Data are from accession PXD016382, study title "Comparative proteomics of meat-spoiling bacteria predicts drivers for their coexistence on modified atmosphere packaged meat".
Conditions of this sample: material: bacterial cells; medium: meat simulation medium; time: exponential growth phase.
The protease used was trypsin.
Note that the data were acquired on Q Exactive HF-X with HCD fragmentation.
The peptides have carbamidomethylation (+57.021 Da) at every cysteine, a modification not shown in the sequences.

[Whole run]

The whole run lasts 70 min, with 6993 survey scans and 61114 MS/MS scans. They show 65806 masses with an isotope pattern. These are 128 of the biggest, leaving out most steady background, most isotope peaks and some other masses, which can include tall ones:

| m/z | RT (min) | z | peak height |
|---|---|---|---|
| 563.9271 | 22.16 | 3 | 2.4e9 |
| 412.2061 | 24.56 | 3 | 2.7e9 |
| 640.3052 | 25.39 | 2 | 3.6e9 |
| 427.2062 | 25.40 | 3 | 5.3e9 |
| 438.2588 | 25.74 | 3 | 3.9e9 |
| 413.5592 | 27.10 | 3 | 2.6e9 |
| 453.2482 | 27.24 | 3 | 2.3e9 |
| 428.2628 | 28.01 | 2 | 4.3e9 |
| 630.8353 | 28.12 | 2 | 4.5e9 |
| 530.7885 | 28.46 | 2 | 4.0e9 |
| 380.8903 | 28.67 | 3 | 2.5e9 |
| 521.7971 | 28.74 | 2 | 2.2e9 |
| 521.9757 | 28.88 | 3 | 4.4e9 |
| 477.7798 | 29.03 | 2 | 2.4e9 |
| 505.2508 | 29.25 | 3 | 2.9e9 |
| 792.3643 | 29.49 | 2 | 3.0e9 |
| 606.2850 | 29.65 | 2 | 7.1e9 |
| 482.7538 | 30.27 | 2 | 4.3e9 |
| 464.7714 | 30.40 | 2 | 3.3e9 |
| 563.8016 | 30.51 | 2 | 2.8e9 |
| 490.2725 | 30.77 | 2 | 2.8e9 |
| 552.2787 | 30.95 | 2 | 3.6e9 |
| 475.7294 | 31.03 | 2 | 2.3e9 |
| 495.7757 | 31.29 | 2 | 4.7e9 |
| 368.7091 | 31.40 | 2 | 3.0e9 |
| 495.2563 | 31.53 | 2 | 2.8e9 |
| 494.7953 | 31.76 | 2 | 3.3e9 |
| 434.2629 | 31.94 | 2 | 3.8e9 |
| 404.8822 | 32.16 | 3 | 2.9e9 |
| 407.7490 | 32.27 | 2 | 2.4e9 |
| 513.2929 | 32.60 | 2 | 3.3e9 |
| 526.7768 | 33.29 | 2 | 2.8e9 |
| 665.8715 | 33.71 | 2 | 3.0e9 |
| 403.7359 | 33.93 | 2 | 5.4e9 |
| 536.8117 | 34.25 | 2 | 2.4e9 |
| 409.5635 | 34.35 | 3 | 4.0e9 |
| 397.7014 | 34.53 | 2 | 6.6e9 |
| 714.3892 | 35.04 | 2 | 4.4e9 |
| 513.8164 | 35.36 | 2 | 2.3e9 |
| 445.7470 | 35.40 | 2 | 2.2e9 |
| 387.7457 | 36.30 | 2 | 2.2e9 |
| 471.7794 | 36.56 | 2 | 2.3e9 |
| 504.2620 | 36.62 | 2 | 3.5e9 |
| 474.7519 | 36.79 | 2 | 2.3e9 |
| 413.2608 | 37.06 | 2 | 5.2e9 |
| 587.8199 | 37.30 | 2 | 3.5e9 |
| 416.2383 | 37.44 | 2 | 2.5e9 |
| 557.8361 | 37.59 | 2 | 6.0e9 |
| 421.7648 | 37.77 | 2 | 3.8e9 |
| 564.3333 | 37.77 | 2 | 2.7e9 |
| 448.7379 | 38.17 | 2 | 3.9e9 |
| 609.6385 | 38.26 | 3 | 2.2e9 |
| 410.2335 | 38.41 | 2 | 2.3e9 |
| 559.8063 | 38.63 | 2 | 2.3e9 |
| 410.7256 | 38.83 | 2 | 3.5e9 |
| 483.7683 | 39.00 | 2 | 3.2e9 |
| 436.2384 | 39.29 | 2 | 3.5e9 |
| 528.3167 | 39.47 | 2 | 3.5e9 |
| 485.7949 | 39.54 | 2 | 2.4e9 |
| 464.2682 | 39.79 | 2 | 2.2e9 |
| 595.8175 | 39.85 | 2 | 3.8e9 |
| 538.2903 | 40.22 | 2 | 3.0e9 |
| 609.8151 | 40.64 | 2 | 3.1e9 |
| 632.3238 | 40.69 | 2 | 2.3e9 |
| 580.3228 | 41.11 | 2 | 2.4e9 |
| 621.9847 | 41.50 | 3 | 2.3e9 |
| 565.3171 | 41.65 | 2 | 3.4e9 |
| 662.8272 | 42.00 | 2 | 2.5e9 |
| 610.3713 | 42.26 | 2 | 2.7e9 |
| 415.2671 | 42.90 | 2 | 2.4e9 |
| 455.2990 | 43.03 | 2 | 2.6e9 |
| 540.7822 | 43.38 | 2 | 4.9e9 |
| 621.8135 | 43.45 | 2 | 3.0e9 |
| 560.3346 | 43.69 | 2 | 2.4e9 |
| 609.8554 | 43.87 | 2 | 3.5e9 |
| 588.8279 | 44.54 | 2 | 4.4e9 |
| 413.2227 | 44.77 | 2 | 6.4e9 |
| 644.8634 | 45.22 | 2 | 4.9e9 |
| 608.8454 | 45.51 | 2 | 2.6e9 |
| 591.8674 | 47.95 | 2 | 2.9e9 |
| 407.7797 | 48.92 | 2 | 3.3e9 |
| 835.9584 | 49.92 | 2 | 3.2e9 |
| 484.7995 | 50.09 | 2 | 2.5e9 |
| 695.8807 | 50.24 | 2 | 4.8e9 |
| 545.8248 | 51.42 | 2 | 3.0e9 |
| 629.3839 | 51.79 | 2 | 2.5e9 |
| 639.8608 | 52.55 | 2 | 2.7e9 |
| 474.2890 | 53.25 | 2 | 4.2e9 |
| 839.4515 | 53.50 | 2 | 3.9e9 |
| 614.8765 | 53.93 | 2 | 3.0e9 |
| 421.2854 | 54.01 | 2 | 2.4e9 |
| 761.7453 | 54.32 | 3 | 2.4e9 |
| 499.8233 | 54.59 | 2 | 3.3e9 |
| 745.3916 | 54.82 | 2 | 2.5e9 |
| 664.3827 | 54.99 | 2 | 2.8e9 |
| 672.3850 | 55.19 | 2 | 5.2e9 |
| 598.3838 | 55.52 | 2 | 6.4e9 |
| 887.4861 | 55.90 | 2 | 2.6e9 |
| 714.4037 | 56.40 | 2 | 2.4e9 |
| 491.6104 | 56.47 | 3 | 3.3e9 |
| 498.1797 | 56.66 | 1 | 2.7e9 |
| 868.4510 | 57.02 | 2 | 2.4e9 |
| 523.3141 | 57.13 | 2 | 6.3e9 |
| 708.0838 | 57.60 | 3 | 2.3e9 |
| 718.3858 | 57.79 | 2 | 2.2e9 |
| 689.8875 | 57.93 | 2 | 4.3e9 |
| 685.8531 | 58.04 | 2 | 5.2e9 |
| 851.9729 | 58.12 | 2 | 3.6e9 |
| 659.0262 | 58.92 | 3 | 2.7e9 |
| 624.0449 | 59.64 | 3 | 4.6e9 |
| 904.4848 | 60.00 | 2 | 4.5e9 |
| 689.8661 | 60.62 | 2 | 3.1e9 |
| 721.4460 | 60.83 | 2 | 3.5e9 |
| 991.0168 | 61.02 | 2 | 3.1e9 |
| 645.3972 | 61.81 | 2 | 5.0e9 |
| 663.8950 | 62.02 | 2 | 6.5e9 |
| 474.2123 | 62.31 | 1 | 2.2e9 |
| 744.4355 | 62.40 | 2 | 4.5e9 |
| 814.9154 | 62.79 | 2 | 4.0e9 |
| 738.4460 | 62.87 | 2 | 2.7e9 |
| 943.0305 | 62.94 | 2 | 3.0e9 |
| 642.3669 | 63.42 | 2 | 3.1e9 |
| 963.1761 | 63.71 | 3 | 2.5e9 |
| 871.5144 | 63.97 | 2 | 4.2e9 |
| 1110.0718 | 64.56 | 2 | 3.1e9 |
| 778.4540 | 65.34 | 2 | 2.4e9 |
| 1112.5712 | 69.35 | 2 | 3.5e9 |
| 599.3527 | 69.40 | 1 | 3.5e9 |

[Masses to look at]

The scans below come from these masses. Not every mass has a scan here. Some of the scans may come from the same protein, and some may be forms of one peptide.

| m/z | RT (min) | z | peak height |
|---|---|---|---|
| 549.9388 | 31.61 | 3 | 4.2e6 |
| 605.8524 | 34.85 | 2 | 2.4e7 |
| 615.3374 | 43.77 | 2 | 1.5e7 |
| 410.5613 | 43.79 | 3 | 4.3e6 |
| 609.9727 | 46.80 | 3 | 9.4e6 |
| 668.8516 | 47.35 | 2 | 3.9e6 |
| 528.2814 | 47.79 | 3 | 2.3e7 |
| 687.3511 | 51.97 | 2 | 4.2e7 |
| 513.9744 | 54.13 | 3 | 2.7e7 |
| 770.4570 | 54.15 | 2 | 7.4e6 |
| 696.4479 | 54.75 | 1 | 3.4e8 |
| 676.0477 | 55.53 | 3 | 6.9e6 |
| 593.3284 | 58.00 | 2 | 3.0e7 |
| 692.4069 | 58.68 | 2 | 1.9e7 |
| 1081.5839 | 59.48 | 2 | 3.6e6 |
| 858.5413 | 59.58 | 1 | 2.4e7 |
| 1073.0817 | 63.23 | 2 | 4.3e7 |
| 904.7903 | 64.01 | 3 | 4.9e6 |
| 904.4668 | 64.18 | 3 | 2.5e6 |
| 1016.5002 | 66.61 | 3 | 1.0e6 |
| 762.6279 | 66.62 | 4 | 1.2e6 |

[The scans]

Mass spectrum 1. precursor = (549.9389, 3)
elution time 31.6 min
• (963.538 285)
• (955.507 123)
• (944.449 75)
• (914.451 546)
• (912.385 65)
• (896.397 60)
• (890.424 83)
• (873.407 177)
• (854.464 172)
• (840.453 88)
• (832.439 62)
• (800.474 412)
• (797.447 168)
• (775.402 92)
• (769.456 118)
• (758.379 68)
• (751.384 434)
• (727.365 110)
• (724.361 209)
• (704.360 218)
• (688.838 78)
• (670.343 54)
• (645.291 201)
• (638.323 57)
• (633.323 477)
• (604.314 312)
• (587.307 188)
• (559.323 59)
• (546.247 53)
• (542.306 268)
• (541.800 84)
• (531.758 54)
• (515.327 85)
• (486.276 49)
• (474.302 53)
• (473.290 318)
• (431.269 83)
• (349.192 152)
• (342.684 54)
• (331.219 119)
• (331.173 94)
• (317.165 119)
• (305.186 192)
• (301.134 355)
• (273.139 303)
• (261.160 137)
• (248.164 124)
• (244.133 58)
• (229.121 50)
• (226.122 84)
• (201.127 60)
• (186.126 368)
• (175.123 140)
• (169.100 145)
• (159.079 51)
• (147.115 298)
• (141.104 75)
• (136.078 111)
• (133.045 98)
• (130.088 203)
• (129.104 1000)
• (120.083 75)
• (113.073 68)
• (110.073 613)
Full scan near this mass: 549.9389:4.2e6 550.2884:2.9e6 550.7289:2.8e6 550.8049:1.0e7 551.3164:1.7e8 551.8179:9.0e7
Annotated peaks:
* 175.123 = y1 +R
* 473.290 = y4 +GQL
* 633.323 = y5 +C
* 317.165 = y5++
* 704.360 = y6 +A
* 775.402 = y7 +A
* 890.424 = y8 +D
* 645.291 = b6
* 758.379 = b7 +I
* 873.407 = b8 +D
* 944.449 = b9 +A
* 133.045 = immonium C(cam)
Peptide candidates:
* KEQGSDIDAACGQLR (prob. 90%)
Source protein: Probable dual-specificity RNA methyltransferase RlmN (rlmN, A0A2R7ZUG5)
Probably mixed in: HYGALQGLNK, charge 2, m/z 550.80; its peaks: y1 147.115, y2 261.160, b2 301.134, y4 431.269, b6 670.343, b7 727.365, y8 800.474, b8 840.453, y9 963.538

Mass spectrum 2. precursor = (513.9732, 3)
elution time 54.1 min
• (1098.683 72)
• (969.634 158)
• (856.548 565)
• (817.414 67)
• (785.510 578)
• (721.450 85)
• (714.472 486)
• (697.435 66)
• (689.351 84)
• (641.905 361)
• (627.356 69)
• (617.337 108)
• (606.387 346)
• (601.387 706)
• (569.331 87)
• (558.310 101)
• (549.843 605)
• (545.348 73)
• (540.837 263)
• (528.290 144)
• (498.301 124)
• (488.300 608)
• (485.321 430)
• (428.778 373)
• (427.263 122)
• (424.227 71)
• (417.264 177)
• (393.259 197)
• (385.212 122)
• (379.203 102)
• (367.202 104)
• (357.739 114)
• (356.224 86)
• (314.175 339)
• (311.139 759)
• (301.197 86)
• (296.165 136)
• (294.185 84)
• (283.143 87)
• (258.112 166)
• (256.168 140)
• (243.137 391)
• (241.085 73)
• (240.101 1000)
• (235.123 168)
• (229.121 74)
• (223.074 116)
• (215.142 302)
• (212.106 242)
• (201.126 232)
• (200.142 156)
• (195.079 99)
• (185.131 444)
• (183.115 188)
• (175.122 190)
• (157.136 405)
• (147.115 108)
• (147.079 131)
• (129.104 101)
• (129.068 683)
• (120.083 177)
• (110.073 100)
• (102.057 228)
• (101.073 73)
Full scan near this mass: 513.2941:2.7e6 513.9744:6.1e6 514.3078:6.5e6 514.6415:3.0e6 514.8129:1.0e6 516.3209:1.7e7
Annotated peaks:
* 175.122 = y1 +R
* 417.264 = y3 +NK
* 488.300 = y4 +A
* 601.387 = y5 +L
* 301.197 = y5++
* 714.472 = y6 +L
* 357.739 = y6++
* 785.510 = y7 +A
* 393.259 = y7++
* 856.548 = y8 +A
* 428.778 = y8++
* 969.634 = y9 +L
* 485.321 = y9++
* 1098.683 = y10 +E
* 549.843 = y10++
* 606.387 = y11++ +L
* 641.905 = y12++ +A
* 258.112 = b2 +EQ
* 540.837 = y10-H2O++
* 240.101 = b2-H2O
* 241.085 = b2-NH3
* 311.139 = b3-H2O
* 424.227 = b4-H2O
* 102.057 = a1
* 157.136 = internal-AL-CO
* 185.131 = internal-AL
* 215.142 = internal-LE-CO
* 243.137 = internal-LE
* 256.168 = internal-LAA
* 296.165 = internal-ALE-H2O
* 314.175 = internal-ALE
* 356.224 = internal-LEL
* 385.212 = internal-ELAA
* 427.263 = internal-ALEL
* 101.073 = immonium Q
Peptide candidates:
* EQALELAALLANKR (prob. 99%)
Source protein: Probable dual-specificity RNA methyltransferase RlmN (rlmN, A0A2R7ZUG5)

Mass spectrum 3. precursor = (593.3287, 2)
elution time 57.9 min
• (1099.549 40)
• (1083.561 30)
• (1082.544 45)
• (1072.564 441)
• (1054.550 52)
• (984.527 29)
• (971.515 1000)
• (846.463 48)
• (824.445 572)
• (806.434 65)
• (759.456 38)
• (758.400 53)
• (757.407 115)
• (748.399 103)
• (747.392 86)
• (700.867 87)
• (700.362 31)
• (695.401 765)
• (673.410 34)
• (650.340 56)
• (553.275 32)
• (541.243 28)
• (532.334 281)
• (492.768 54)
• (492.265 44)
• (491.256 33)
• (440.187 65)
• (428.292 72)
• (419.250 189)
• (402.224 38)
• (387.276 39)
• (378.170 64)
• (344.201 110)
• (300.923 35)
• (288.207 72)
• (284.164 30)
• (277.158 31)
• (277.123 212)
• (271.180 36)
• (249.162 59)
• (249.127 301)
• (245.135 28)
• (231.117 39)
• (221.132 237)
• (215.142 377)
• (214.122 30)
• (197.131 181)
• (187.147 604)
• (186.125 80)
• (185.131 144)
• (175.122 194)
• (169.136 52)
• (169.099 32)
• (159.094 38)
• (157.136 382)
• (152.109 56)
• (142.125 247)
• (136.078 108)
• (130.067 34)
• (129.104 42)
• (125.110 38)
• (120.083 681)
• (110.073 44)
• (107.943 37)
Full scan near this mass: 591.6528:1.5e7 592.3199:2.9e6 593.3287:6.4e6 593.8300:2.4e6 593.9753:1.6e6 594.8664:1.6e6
Annotated peaks:
* 175.122 = y1 +R
* 288.207 = y2 +L
* 419.250 = y3 +M
* 532.334 = y4 +I
* 695.401 = y5 +Y
* 824.445 = y6 +E
* 971.515 = y7 +F
* 1072.564 = y8 +T
* 215.142 = b2 +IT
* 491.256 = b4 +FE
* 271.180 = y2-NH3
* 402.224 = y3-NH3
* 806.434 = y6-H2O
* 1054.550 = y8-H2O
* 197.131 = b2-H2O
* 344.201 = b3-H2O
* 187.147 = a2
* 221.132 = internal-TF-CO
* 231.117 = internal-TF-H2O
* 245.135 = internal-IM
* 249.127 = internal-TF
* 249.162 = internal-YI-CO
* 277.123 = internal-FE
* 277.158 = internal-YI
* 378.170 = internal-TFE
* 440.187 = internal-FEY
* 553.275 = internal-FEYI
* 120.083 = immonium F
* 136.078 = immonium Y
Peptide candidates:
* ITFEYIMLR (prob. 99%)
Source protein: Probable dual-specificity RNA methyltransferase RlmN (rlmN, A0A2R7ZUG5)

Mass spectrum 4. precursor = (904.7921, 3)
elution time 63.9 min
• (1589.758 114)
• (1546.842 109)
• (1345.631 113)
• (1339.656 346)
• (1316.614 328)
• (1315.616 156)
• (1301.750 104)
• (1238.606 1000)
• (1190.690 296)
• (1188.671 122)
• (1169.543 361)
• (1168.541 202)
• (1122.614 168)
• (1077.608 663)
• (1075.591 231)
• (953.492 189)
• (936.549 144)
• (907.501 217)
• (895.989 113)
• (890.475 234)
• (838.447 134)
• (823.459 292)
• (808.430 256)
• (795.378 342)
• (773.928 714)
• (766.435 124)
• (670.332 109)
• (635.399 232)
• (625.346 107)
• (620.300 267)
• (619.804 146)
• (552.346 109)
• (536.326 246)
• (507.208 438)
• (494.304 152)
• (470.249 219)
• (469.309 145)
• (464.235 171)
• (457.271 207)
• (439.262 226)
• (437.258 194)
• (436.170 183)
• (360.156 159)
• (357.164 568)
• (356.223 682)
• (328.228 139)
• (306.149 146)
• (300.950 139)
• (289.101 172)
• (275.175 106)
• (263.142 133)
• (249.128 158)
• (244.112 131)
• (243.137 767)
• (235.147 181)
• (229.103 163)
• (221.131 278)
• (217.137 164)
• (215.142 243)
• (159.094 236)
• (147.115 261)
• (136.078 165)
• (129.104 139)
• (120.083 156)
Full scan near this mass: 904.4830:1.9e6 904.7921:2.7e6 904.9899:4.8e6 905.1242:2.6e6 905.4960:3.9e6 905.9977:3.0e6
Annotated peaks:
* 147.115 = y1 +K
* 494.304 = y4 +SFL
* 625.346 = y5 +M
* 838.447 = y7 +NV
* 953.492 = y8 +D
* 1345.631 = y11 +DNY
* 1589.758 = y13 +PF
* 795.378 = y13++
* 437.258 = b4
* 536.326 = b5 +V
* 635.399 = b6 +V
* 766.435 = b7 +M
* 823.459 = b8 +G
* 936.549 = b9 +I
* 1122.614 = b11 +GE
* 129.104 = y1-H2O
* 120.083 = immonium F
* 136.078 = immonium Y
Peptide candidates:
* VSHIVVMGIGEPFDNYDNVMSFLK with an M+1 precursor (prob. 99%)
Source protein: Probable dual-specificity RNA methyltransferase RlmN (rlmN, A0A2R7ZUG5)

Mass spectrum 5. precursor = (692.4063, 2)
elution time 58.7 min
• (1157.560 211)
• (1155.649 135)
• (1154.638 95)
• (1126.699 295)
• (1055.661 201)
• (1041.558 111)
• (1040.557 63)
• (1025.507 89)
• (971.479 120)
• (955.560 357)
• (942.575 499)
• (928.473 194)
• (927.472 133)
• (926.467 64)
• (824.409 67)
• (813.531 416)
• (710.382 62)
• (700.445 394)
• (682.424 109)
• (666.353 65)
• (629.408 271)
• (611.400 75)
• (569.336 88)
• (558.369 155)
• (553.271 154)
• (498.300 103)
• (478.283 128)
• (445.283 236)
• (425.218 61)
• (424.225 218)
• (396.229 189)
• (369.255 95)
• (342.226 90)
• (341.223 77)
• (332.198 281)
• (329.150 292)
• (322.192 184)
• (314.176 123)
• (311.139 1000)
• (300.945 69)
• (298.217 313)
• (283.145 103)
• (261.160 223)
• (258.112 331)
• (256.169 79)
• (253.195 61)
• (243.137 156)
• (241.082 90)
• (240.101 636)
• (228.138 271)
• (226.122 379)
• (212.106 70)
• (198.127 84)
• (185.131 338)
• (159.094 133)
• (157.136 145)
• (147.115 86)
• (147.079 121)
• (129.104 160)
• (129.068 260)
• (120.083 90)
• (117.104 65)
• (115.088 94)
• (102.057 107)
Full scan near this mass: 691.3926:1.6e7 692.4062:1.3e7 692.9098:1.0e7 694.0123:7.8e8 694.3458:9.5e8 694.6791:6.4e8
Compared with scan 2, this peptide measures about 156.10 Da lighter. Shared peaks include that scan's b2. Shifted by that mass: scan 2's y3 to 261.160 (y2 here), y4 to 332.198 (y3 here), y5 to 445.283 (y4 here), y6 to 558.369 (y5 here), y7 to 629.408 (y6 here).
Annotated peaks:
* 147.115 = y1 +K
* 261.160 = y2 +N
* 332.198 = y3 +A
* 445.283 = y4 +L
* 558.369 = y5 +L
* 629.408 = y6 +A
* 700.445 = y7 +A
* 813.531 = y8 +L
* 942.575 = y9 +E
* 1055.661 = y10 +L
* 1126.699 = y11 +A
* 258.112 = b2 +EQ
* 329.150 = b3 +A
* 129.104 = y1-H2O
* 240.101 = b2-H2O
* 241.082 = b2-NH3
* 311.139 = b3-H2O
* 424.225 = b4-H2O
* 553.271 = b5-H2O
* 666.353 = b6-H2O
* 102.057 = a1
* 157.136 = internal-AL-CO
* 185.131 = internal-AL
* 243.137 = internal-LE
* 256.169 = internal-LAA
* 298.217 = internal-ALL
* 314.176 = internal-ALE
* 369.255 = internal-LAAL
Peptide candidates:
* EQALELAALLANK (prob. 99%)
Source protein: Probable dual-specificity RNA methyltransferase RlmN (rlmN, A0A2R7ZUG5)

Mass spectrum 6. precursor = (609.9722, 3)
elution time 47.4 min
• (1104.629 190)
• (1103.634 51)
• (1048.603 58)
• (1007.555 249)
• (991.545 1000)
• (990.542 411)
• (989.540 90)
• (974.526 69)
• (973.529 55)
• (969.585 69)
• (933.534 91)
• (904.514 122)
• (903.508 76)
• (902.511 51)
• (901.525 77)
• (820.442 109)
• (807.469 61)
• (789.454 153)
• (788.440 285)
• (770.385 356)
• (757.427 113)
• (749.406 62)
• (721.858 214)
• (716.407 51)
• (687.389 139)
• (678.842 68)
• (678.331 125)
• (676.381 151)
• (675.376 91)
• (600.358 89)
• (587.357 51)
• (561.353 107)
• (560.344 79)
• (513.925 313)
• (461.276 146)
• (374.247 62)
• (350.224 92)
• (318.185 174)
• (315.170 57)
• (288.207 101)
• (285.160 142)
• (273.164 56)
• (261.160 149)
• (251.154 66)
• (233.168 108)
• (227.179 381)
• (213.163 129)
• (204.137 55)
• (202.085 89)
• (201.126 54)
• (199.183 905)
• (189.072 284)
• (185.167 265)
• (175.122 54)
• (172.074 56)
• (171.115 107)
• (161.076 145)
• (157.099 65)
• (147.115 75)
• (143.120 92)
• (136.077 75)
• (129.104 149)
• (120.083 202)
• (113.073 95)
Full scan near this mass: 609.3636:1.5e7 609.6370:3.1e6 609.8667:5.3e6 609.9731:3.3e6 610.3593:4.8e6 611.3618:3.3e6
Annotated peaks: nothing assigned
Peptide candidates: no confident match

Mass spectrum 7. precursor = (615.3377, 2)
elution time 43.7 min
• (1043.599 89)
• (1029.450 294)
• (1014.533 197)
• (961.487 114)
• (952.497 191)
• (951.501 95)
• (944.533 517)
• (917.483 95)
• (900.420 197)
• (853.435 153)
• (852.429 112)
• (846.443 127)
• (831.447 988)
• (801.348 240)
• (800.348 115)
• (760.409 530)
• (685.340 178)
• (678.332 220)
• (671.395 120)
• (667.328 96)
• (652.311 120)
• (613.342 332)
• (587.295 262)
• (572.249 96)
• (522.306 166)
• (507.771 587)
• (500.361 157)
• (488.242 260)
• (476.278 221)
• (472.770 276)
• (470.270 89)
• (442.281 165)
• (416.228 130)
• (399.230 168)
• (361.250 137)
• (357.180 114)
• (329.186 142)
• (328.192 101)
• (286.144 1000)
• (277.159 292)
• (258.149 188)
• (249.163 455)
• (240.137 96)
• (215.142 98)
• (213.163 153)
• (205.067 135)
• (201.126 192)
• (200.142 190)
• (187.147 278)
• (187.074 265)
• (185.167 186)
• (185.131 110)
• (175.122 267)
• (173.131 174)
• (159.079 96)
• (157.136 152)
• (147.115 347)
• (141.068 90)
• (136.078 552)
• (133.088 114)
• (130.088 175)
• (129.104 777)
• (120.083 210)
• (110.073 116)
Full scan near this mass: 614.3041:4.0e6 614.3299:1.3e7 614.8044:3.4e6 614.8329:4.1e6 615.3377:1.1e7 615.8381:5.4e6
Annotated peaks:
* 147.115 = y1 +K
* 361.250 = y3 +TL
* 476.278 = y4 +D
* 613.342 = y5 +H
* 760.409 = y6 +F
* 831.447 = y7 +A
* 416.228 = y7++
* 944.533 = y8 +L
* 472.770 = y8++
* 1043.599 = y9 +V
* 522.306 = y9++
* 187.074 = b2 +AD
* 286.144 = b3 +V
* 399.230 = b4 +L
* 470.270 = b5 +A
* 129.104 = y1-H2O
* 130.088 = y1-NH3
* 159.079 = a2
* 258.149 = a3
* 157.136 = internal-LA-CO
* 185.131 = internal-LA
* 185.167 = internal-VL-CO
* 187.147 = internal-TL-CO
* 213.163 = internal-VL
* 215.142 = internal-TL
* 328.192 = internal-DVL
* 110.073 = immonium H
* 120.083 = immonium F
Peptide candidates:
* ADVLAFHDTLK (prob. 99%)
Source protein: Probable dual-specificity RNA methyltransferase RlmN (rlmN, A0A2R7ZUG5)

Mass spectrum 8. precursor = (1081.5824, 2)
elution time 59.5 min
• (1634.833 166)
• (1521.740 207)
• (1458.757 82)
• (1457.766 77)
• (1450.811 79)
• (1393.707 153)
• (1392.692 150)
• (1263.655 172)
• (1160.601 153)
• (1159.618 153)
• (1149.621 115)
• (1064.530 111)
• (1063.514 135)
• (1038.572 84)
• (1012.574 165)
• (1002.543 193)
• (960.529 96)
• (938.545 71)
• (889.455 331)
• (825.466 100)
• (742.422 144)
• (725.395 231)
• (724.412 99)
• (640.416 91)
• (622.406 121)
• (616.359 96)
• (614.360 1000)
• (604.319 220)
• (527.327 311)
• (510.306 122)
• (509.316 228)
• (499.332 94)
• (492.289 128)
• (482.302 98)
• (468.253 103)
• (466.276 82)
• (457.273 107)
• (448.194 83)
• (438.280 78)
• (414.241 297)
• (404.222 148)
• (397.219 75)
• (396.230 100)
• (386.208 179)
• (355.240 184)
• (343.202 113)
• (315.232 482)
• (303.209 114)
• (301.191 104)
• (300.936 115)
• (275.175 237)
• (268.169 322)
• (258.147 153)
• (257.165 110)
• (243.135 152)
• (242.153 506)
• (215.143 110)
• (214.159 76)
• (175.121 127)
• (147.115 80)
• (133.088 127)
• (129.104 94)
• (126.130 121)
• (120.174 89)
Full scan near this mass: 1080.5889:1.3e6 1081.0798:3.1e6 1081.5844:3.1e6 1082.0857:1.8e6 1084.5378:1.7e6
Annotated peaks:
* 147.115 = y1 +K
* 275.175 = y2 +Q
* 404.222 = y3 +E
* 614.360 = y5 +PL
* 742.422 = y6 +Q
* 889.455 = y7 +M[Oxidation]
* 1002.543 = y8 +I
* 1149.621 = y9 +F
* 1263.655 = y10 +N
* 1392.692 = y11 +E
* 1521.740 = y12 +E
* 1634.833 = y13 +L
* 414.241 = b4
* 527.327 = b5 +L
* 640.416 = b6 +L
* 1159.618 = b10
* 129.104 = y1-H2O
* 257.165 = y2-H2O
* 258.147 = y2-NH3
* 386.208 = y3-H2O
* 724.412 = y6-H2O
* 725.395 = y6-NH3
* 938.545 = y8-CH4SO
* 268.169 = b3-H2O
* 396.230 = b4-H2O
* 397.219 = b4-NH3
* 509.316 = b5-H2O
* 510.306 = b5-NH3
* 622.406 = b6-H2O
* 499.332 = a5
* 214.159 = internal-IQ-CO
* 215.143 = internal-TI
* 242.153 = internal-IQ
* 243.135 = internal-LE
* 343.202 = internal-TIQ
* 355.240 = internal-IQL
* 468.253 = internal-QPLE
* 1393.707 = y11 isotope
Peptide candidates:
* ATIQLLEENFIM[Oxidation]QPLEQK with an M+1 precursor (prob. 99%)
Source protein: Probable dual-specificity RNA methyltransferase RlmN (rlmN, A0A2R7ZUG5)

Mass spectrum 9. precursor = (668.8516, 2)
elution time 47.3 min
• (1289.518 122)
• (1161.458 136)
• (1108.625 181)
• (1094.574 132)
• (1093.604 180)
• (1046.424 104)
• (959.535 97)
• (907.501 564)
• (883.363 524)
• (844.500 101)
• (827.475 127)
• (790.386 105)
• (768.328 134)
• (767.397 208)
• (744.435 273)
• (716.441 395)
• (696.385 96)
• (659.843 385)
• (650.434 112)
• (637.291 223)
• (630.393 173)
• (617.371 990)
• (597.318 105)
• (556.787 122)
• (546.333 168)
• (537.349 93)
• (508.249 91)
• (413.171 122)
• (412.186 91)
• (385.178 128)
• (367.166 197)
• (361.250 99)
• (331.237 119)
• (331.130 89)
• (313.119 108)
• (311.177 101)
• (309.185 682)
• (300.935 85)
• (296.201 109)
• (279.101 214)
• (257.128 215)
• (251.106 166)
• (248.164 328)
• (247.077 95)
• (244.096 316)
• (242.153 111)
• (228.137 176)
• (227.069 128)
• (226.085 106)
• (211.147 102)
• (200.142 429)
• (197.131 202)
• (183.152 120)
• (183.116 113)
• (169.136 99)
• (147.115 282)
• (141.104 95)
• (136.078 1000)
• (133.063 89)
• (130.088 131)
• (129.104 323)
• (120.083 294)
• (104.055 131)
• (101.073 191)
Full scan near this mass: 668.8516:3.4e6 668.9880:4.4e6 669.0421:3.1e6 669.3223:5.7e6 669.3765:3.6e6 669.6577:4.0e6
Annotated peaks:
* 147.115 = y1 +K
* 331.237 = y3 +AL
* 630.393 = y6 +GLE
* 744.435 = y7 +N
* 907.501 = y8 +Y
* 1093.604 = y10 +SV
* 244.096 = b2 +QD
* 331.130 = b3 +S
* 129.104 = y1-H2O
* 130.088 = y1-NH3
* 226.085 = b2-H2O
* 227.069 = b2-NH3
* 313.119 = b3-H2O
* 412.186 = b4-H2O
* 413.171 = b4-NH3
* 101.073 = a1
* 659.843 = prec-H2O++
* 136.078 = immonium Y
Peptide candidates:
* QDSVYNGLEALK (prob. 99%)
Source protein: 2-C-methyl-D-erythritol 4-phosphate cytidylyltransferase (ispD, A0A7Z8CZU1)
Probably mixed in: VPVIQIVGSPTM[Oxidation]AVQNAHK, charge 3, m/z 669.04; its peaks: b2 197.131, b3 296.201, b5 537.349, y5 597.318, b6 650.434, y6 696.385

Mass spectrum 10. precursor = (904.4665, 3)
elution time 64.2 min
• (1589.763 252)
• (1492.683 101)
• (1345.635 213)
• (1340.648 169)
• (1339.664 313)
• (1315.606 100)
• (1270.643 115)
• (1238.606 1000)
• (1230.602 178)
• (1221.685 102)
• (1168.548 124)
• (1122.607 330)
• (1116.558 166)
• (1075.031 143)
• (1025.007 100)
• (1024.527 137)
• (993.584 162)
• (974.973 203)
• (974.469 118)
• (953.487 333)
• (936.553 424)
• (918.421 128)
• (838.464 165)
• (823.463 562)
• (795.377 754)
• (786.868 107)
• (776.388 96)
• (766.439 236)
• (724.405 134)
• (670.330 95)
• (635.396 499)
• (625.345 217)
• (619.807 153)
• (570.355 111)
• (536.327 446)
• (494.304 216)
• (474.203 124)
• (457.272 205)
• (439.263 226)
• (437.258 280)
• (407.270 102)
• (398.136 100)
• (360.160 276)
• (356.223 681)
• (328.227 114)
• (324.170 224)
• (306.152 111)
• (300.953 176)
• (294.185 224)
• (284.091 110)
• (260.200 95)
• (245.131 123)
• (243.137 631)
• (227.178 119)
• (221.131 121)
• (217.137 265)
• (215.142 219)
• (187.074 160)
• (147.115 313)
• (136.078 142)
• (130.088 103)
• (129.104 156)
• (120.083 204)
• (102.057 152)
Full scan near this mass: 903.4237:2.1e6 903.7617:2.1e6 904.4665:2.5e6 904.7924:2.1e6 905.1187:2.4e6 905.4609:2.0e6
Annotated peaks:
* 147.115 = y1 +K
* 260.200 = y2 +L
* 407.270 = y3 +F
* 494.304 = y4 +S
* 625.345 = y5 +M
* 724.405 = y6 +V
* 838.464 = y7 +N
* 953.487 = y8 +D
* 1116.558 = y9 +Y
* 1230.602 = y10 +N
* 1345.635 = y11 +D
* 1492.683 = y12 +F
* 1589.763 = y13 +P
* 795.377 = y13++
* 324.170 = b3 +VSH
* 437.258 = b4 +I
* 536.327 = b5 +V
* 635.396 = b6 +V
* 766.439 = b7 +M
* 823.463 = b8 +G
* 936.553 = b9 +I
* 993.584 = b10 +G
* 1122.607 = b11 +E
* 129.104 = y1-H2O
* 130.088 = y1-NH3
* 786.868 = y13-NH3++
* 187.074 = internal-GE
* 217.137 = internal-PF-CO
* 245.131 = internal-PF
* 360.160 = internal-PFD
* 474.203 = internal-PFDN
* 102.057 = immonium E
* 120.083 = immonium F
* 136.078 = immonium Y
Peptide candidates:
* VSHIVVMGIGEPFDNYDNVMSFLK (prob. 90%)
Source protein: Probable dual-specificity RNA methyltransferase RlmN (rlmN, A0A2R7ZUG5)
Probably mixed in: IELLTPYQINMDMVK, charge 2, m/z 904.48; its peaks: b2 243.137, b3 356.223, b5 570.355, y10 1238.606, y11 1339.664

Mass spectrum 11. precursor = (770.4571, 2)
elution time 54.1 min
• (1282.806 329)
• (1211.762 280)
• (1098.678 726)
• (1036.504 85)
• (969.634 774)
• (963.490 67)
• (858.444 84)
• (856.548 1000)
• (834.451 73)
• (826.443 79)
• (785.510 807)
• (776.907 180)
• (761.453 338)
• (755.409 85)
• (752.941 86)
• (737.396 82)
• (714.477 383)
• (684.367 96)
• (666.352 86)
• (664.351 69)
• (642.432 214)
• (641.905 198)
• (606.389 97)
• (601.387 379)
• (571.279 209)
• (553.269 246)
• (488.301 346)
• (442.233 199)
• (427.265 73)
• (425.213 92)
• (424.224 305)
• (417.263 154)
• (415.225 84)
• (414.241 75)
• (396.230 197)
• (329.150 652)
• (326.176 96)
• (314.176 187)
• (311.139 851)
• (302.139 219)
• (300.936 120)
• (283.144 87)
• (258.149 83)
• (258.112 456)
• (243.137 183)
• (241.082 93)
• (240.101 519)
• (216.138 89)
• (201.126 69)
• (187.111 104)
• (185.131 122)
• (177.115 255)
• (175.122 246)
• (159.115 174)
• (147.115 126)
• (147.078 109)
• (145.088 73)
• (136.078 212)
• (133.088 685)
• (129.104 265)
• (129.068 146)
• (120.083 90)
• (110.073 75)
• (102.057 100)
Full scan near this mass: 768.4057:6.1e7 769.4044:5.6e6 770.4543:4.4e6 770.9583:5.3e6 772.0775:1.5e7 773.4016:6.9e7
Same neutral mass as scan 2, in a different charge state and at about the same time. The peaks in common include scan 2's y5, y6, y7, y8, y9, y10, y11++ and y12++.
Annotated peaks:
* 175.122 = y1 +R
* 417.263 = y3 +NK
* 488.301 = y4 +A
* 601.387 = y5 +L
* 714.477 = y6 +L
* 785.510 = y7 +A
* 856.548 = y8 +A
* 969.634 = y9 +L
* 1098.678 = y10 +E
* 1211.762 = y11 +L
* 606.389 = y11++
* 1282.806 = y12 +A
* 641.905 = y12++
* 258.112 = b2 +EQ
* 329.150 = b3 +A
* 442.233 = b4 +L
* 571.279 = b5 +E
* 684.367 = b6 +L
* 755.409 = b7 +A
* 826.443 = b8 +A
* 240.101 = b2-H2O
* 241.082 = b2-NH3
* 311.139 = b3-H2O
* 424.224 = b4-H2O
* 425.213 = b4-NH3
* 553.269 = b5-H2O
* 666.352 = b6-H2O
* 737.396 = b7-H2O
* 102.057 = a1
* 414.241 = a4
* 761.453 = prec-H2O++
* 185.131 = internal-AL
* 243.137 = internal-LE
* 314.176 = internal-ALE
Peptide candidates:
* EQALELAALLANKR (prob. 99%)
Source protein: Probable dual-specificity RNA methyltransferase RlmN (rlmN, A0A2R7ZUG5)

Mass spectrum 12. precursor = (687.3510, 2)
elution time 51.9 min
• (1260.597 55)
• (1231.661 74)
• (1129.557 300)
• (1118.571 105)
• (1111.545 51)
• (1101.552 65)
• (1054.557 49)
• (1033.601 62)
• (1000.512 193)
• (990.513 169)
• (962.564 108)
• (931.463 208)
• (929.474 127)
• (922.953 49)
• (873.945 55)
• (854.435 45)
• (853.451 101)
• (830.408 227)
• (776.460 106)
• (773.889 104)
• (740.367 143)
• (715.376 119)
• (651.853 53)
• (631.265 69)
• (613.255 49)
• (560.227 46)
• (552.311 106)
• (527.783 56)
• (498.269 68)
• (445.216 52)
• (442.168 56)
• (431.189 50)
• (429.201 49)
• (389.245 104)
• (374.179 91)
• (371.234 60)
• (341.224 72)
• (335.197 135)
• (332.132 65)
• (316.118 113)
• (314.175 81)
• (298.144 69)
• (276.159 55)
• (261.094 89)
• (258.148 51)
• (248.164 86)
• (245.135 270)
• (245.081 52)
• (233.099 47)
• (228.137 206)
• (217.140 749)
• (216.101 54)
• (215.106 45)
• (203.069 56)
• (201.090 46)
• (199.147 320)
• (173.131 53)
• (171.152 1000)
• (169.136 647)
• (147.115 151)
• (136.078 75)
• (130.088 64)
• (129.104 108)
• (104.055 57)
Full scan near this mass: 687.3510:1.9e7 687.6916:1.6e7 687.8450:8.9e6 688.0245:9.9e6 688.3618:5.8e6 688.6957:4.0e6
Annotated peaks:
* 147.115 = y1 +K
* 276.159 = y2 +E
* 389.245 = y3 +L
* 552.311 = y4 +Y
* 715.376 = y5 +Y
* 830.408 = y6 +D
* 929.474 = y7 +V
* 1000.512 = y8 +A
* 1129.557 = y9 +E
* 1260.597 = y10 +M
* 245.135 = b2 +LM
* 374.179 = b3 +E
* 445.216 = b4 +A
* 129.104 = y1-H2O
* 130.088 = y1-NH3
* 258.148 = y2-H2O
* 371.234 = y3-H2O
* 1111.545 = y9-H2O
* 217.140 = a2
* 332.132 = internal-MEA
* 442.168 = internal-DYY
* 104.055 = immonium M
* 136.078 = immonium Y
Peptide candidates:
* LMEAVDYYLEK (prob. 90%)
Source protein: Probable dual-specificity RNA methyltransferase RlmN (rlmN, A0A2R7ZUG5)

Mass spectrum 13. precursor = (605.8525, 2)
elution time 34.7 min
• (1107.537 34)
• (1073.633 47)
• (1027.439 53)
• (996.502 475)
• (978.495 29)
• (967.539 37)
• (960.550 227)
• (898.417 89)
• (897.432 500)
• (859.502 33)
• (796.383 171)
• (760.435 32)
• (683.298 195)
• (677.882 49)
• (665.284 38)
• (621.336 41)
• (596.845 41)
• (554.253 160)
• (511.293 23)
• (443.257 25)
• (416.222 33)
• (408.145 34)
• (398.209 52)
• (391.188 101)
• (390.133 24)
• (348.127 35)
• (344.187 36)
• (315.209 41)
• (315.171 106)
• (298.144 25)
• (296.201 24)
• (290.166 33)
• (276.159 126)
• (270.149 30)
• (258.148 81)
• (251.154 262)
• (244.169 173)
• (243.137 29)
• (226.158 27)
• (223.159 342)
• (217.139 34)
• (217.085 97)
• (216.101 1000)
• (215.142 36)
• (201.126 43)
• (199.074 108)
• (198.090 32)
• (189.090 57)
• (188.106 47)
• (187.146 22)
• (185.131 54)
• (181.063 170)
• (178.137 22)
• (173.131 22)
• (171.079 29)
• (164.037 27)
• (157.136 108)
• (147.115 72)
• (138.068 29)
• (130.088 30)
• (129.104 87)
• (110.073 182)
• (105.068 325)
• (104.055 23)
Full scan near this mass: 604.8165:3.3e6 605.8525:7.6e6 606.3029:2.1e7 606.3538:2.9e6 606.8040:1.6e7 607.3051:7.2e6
Annotated peaks:
* 147.115 = y1 +K
* 244.169 = y2 +P
* 315.209 = y3 +A
* 760.435 = y8
* 859.502 = y9 +V
* 960.550 = y10 +T
* 1073.633 = y11 +I
* 251.154 = b2 +HI
* 967.539 = b10
* 129.104 = y1-H2O
* 130.088 = y1-NH3
* 226.158 = y2-H2O
* 223.159 = a2
* 596.845 = prec-H2O++
* 258.148 = internal-SGL
* 110.073 = immonium H
Peptide candidates:
* HITVSTSGLAPK (prob. 99%)
Source protein: Probable dual-specificity RNA methyltransferase RlmN (rlmN, A0A2R7ZUG5)
Probably mixed in: SQVTIEYDEK, charge 2, m/z 606.30; its peaks: b2 216.101, y2 276.159, b3 315.171, y3 391.188, b4 416.222, y4 554.253, y5 683.298, y6 796.383, y7 897.432, y8 996.502

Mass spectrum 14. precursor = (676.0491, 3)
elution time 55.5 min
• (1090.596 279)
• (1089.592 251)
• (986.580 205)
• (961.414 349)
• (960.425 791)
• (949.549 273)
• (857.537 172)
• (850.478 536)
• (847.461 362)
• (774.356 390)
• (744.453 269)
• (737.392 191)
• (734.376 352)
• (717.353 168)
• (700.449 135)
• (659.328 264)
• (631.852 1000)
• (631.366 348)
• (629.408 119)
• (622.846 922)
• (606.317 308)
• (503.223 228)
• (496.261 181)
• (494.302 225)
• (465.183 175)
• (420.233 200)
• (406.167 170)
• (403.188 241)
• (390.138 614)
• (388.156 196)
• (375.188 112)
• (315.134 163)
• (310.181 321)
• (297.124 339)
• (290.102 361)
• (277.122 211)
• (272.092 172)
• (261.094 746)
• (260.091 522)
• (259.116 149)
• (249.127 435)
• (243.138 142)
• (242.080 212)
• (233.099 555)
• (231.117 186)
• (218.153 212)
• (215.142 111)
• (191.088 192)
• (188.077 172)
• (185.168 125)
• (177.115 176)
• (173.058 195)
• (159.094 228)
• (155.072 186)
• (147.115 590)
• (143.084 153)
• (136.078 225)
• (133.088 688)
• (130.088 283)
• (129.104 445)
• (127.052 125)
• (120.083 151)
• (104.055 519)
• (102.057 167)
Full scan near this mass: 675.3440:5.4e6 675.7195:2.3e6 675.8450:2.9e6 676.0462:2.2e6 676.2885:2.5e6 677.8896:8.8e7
Annotated peaks:
* 147.115 = y1 +K
* 629.408 = y6
* 734.376 = b14++
* 847.461 = b16++ +LL
* 130.088 = y1-NH3
* 129.104 = a2
Peptide candidates:
* GVNDQKEQALELAALLANK with an M+1 precursor (prob. 30%)
Source protein: Probable dual-specificity RNA methyltransferase RlmN (rlmN, A0A2R7ZUG5), if the peptide is right

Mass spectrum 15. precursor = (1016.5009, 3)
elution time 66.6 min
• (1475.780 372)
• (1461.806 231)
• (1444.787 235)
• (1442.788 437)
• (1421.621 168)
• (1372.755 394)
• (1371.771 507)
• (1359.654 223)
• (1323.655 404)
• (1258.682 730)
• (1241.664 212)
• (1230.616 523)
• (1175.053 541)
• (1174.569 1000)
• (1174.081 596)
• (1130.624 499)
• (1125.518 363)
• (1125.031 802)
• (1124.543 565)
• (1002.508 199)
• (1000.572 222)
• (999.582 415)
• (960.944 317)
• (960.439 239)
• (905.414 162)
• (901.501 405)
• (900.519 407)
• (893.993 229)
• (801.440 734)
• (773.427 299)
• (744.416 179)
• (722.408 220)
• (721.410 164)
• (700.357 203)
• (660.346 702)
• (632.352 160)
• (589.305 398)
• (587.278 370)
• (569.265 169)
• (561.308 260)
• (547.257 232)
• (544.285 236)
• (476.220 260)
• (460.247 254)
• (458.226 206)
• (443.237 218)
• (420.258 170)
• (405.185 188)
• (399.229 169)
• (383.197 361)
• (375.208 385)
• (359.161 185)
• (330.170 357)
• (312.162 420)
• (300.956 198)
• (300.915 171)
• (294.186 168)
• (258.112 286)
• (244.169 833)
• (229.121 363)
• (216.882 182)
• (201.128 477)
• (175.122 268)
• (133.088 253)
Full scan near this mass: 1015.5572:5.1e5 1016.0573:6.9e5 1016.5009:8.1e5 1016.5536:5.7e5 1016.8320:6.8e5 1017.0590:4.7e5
Annotated peaks:
* 175.122 = y1 +R
* 905.414 = y7
* 960.439 = y15++
* 1124.543 = y18++ +SQI
* 1174.081 = y19++ +V
* 1230.616 = y20++ +I
* 1323.655 = y22++ +GE
* 229.121 = b2 +DL
* 330.170 = b3 +T
* 458.226 = b5 +AG
* 587.278 = b6 +E
* 700.357 = b7 +I
* 258.112 = y4-H2O++
* 312.162 = b3-H2O
* 383.197 = b4-H2O
* 569.265 = b6-H2O
* 201.128 = a2
* 960.944 = y15++ isotope
Peptide candidates:
* DLTAGEIVSQIMQVQHYLDDKEENDR with an M+1 precursor (prob. 90%)
Source protein: Probable dual-specificity RNA methyltransferase RlmN (rlmN, A0A2R7ZUG5)

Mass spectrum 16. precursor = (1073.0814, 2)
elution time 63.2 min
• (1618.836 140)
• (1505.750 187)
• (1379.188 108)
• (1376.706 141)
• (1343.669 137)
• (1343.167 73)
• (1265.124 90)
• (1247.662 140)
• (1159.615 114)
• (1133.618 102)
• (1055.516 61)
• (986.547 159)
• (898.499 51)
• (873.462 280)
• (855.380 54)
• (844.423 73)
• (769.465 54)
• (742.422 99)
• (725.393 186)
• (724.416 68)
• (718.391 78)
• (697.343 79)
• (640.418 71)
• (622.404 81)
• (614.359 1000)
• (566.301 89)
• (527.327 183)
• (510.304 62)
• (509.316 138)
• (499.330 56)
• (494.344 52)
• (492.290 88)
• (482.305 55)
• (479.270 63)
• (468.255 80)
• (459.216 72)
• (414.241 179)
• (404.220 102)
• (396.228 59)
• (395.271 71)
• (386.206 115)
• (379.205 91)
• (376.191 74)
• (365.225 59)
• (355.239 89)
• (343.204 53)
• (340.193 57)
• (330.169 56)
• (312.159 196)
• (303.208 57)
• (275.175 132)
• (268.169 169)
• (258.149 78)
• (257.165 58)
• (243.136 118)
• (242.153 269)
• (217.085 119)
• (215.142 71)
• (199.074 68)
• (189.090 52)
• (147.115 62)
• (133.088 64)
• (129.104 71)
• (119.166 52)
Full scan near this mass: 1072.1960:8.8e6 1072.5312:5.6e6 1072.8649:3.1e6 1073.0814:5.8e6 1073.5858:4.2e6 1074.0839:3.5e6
Annotated peaks:
* 147.115 = y1 +K
* 275.175 = y2 +Q
* 404.220 = y3 +E
* 614.359 = y5 +PL
* 742.422 = y6 +Q
* 873.462 = y7 +M
* 986.547 = y8 +I
* 1133.618 = y9 +F
* 1247.662 = y10 +N
* 1376.706 = y11 +E
* 1505.750 = y12 +E
* 1618.836 = y13 +L
* 414.241 = b4
* 527.327 = b5 +L
* 640.418 = b6 +L
* 898.499 = b8 +EE
* 1159.615 = b10 +NF
* 129.104 = y1-H2O
* 257.165 = y2-H2O
* 258.149 = y2-NH3
* 386.206 = y3-H2O
* 725.393 = y6-NH3
* 268.169 = b3-H2O
* 396.228 = b4-H2O
* 509.316 = b5-H2O
* 510.304 = b5-NH3
* 622.404 = b6-H2O
* 499.330 = a5
* 215.142 = internal-TI
* 242.153 = internal-IQ
* 243.136 = internal-LE
* 340.193 = internal-PLE
* 343.204 = internal-TIQ
* 355.239 = internal-IQL
* 468.255 = internal-QPLE
Peptide candidates:
* ATIQLLEENFIMQPLEQK (prob. 99%)
Source protein: Probable dual-specificity RNA methyltransferase RlmN (rlmN, A0A2R7ZUG5)

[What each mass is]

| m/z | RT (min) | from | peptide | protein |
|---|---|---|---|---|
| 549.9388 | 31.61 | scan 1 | KEQGSDIDAACGQLR | rlmN |
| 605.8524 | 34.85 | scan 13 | HITVSTSGLAPK | rlmN |
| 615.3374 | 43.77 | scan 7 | ADVLAFHDTLK | rlmN |
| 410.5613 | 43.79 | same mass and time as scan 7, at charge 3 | ADVLAFHDTLK | rlmN |
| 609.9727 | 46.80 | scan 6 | no label | - |
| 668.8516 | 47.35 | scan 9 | QDSVYNGLEALK | ispD |
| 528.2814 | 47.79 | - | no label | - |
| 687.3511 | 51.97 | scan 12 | LMEAVDYYLEK | rlmN |
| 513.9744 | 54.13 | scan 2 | EQALELAALLANKR | rlmN |
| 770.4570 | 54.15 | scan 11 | EQALELAALLANKR | rlmN |
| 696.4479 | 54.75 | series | probably a PEG-type polymer or detergent, one of a series 44.026 Da apart in neutral mass | - |
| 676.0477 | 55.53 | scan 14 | GVNDQKEQALELAALLANK with an M+1 precursor (only a guess) | rlmN, if the peptide is right |
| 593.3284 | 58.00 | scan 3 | ITFEYIMLR | rlmN |
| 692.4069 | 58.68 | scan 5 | EQALELAALLANK | rlmN |
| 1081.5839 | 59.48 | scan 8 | ATIQLLEENFIM[Oxidation]QPLEQK with an M+1 precursor | rlmN |
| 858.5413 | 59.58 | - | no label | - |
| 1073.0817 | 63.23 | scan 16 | ATIQLLEENFIMQPLEQK | rlmN |
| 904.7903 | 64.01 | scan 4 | VSHIVVMGIGEPFDNYDNVMSFLK with an M+1 precursor | rlmN |
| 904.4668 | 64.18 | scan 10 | VSHIVVMGIGEPFDNYDNVMSFLK | rlmN |
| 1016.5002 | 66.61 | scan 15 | DLTAGEIVSQIMQVQHYLDDKEENDR with an M+1 precursor | rlmN |
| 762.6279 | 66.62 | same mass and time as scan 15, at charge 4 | DLTAGEIVSQIMQVQHYLDDKEENDR with an M+1 precursor | rlmN |

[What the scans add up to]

- Scans 1, 2, 3, 4, 5, 7, 8, 10, 11, 12, 13, 15 and 16: 10 peptides of Probable dual-specificity RNA methyltransferase RlmN (rlmN, A0A2R7ZUG5). These scans cover residues 51-68, 128-177, 191-202, 242-252, 257-265, 272-285, 310-320 and 330-344 of its 352 residues. Scan 14 may belong here too.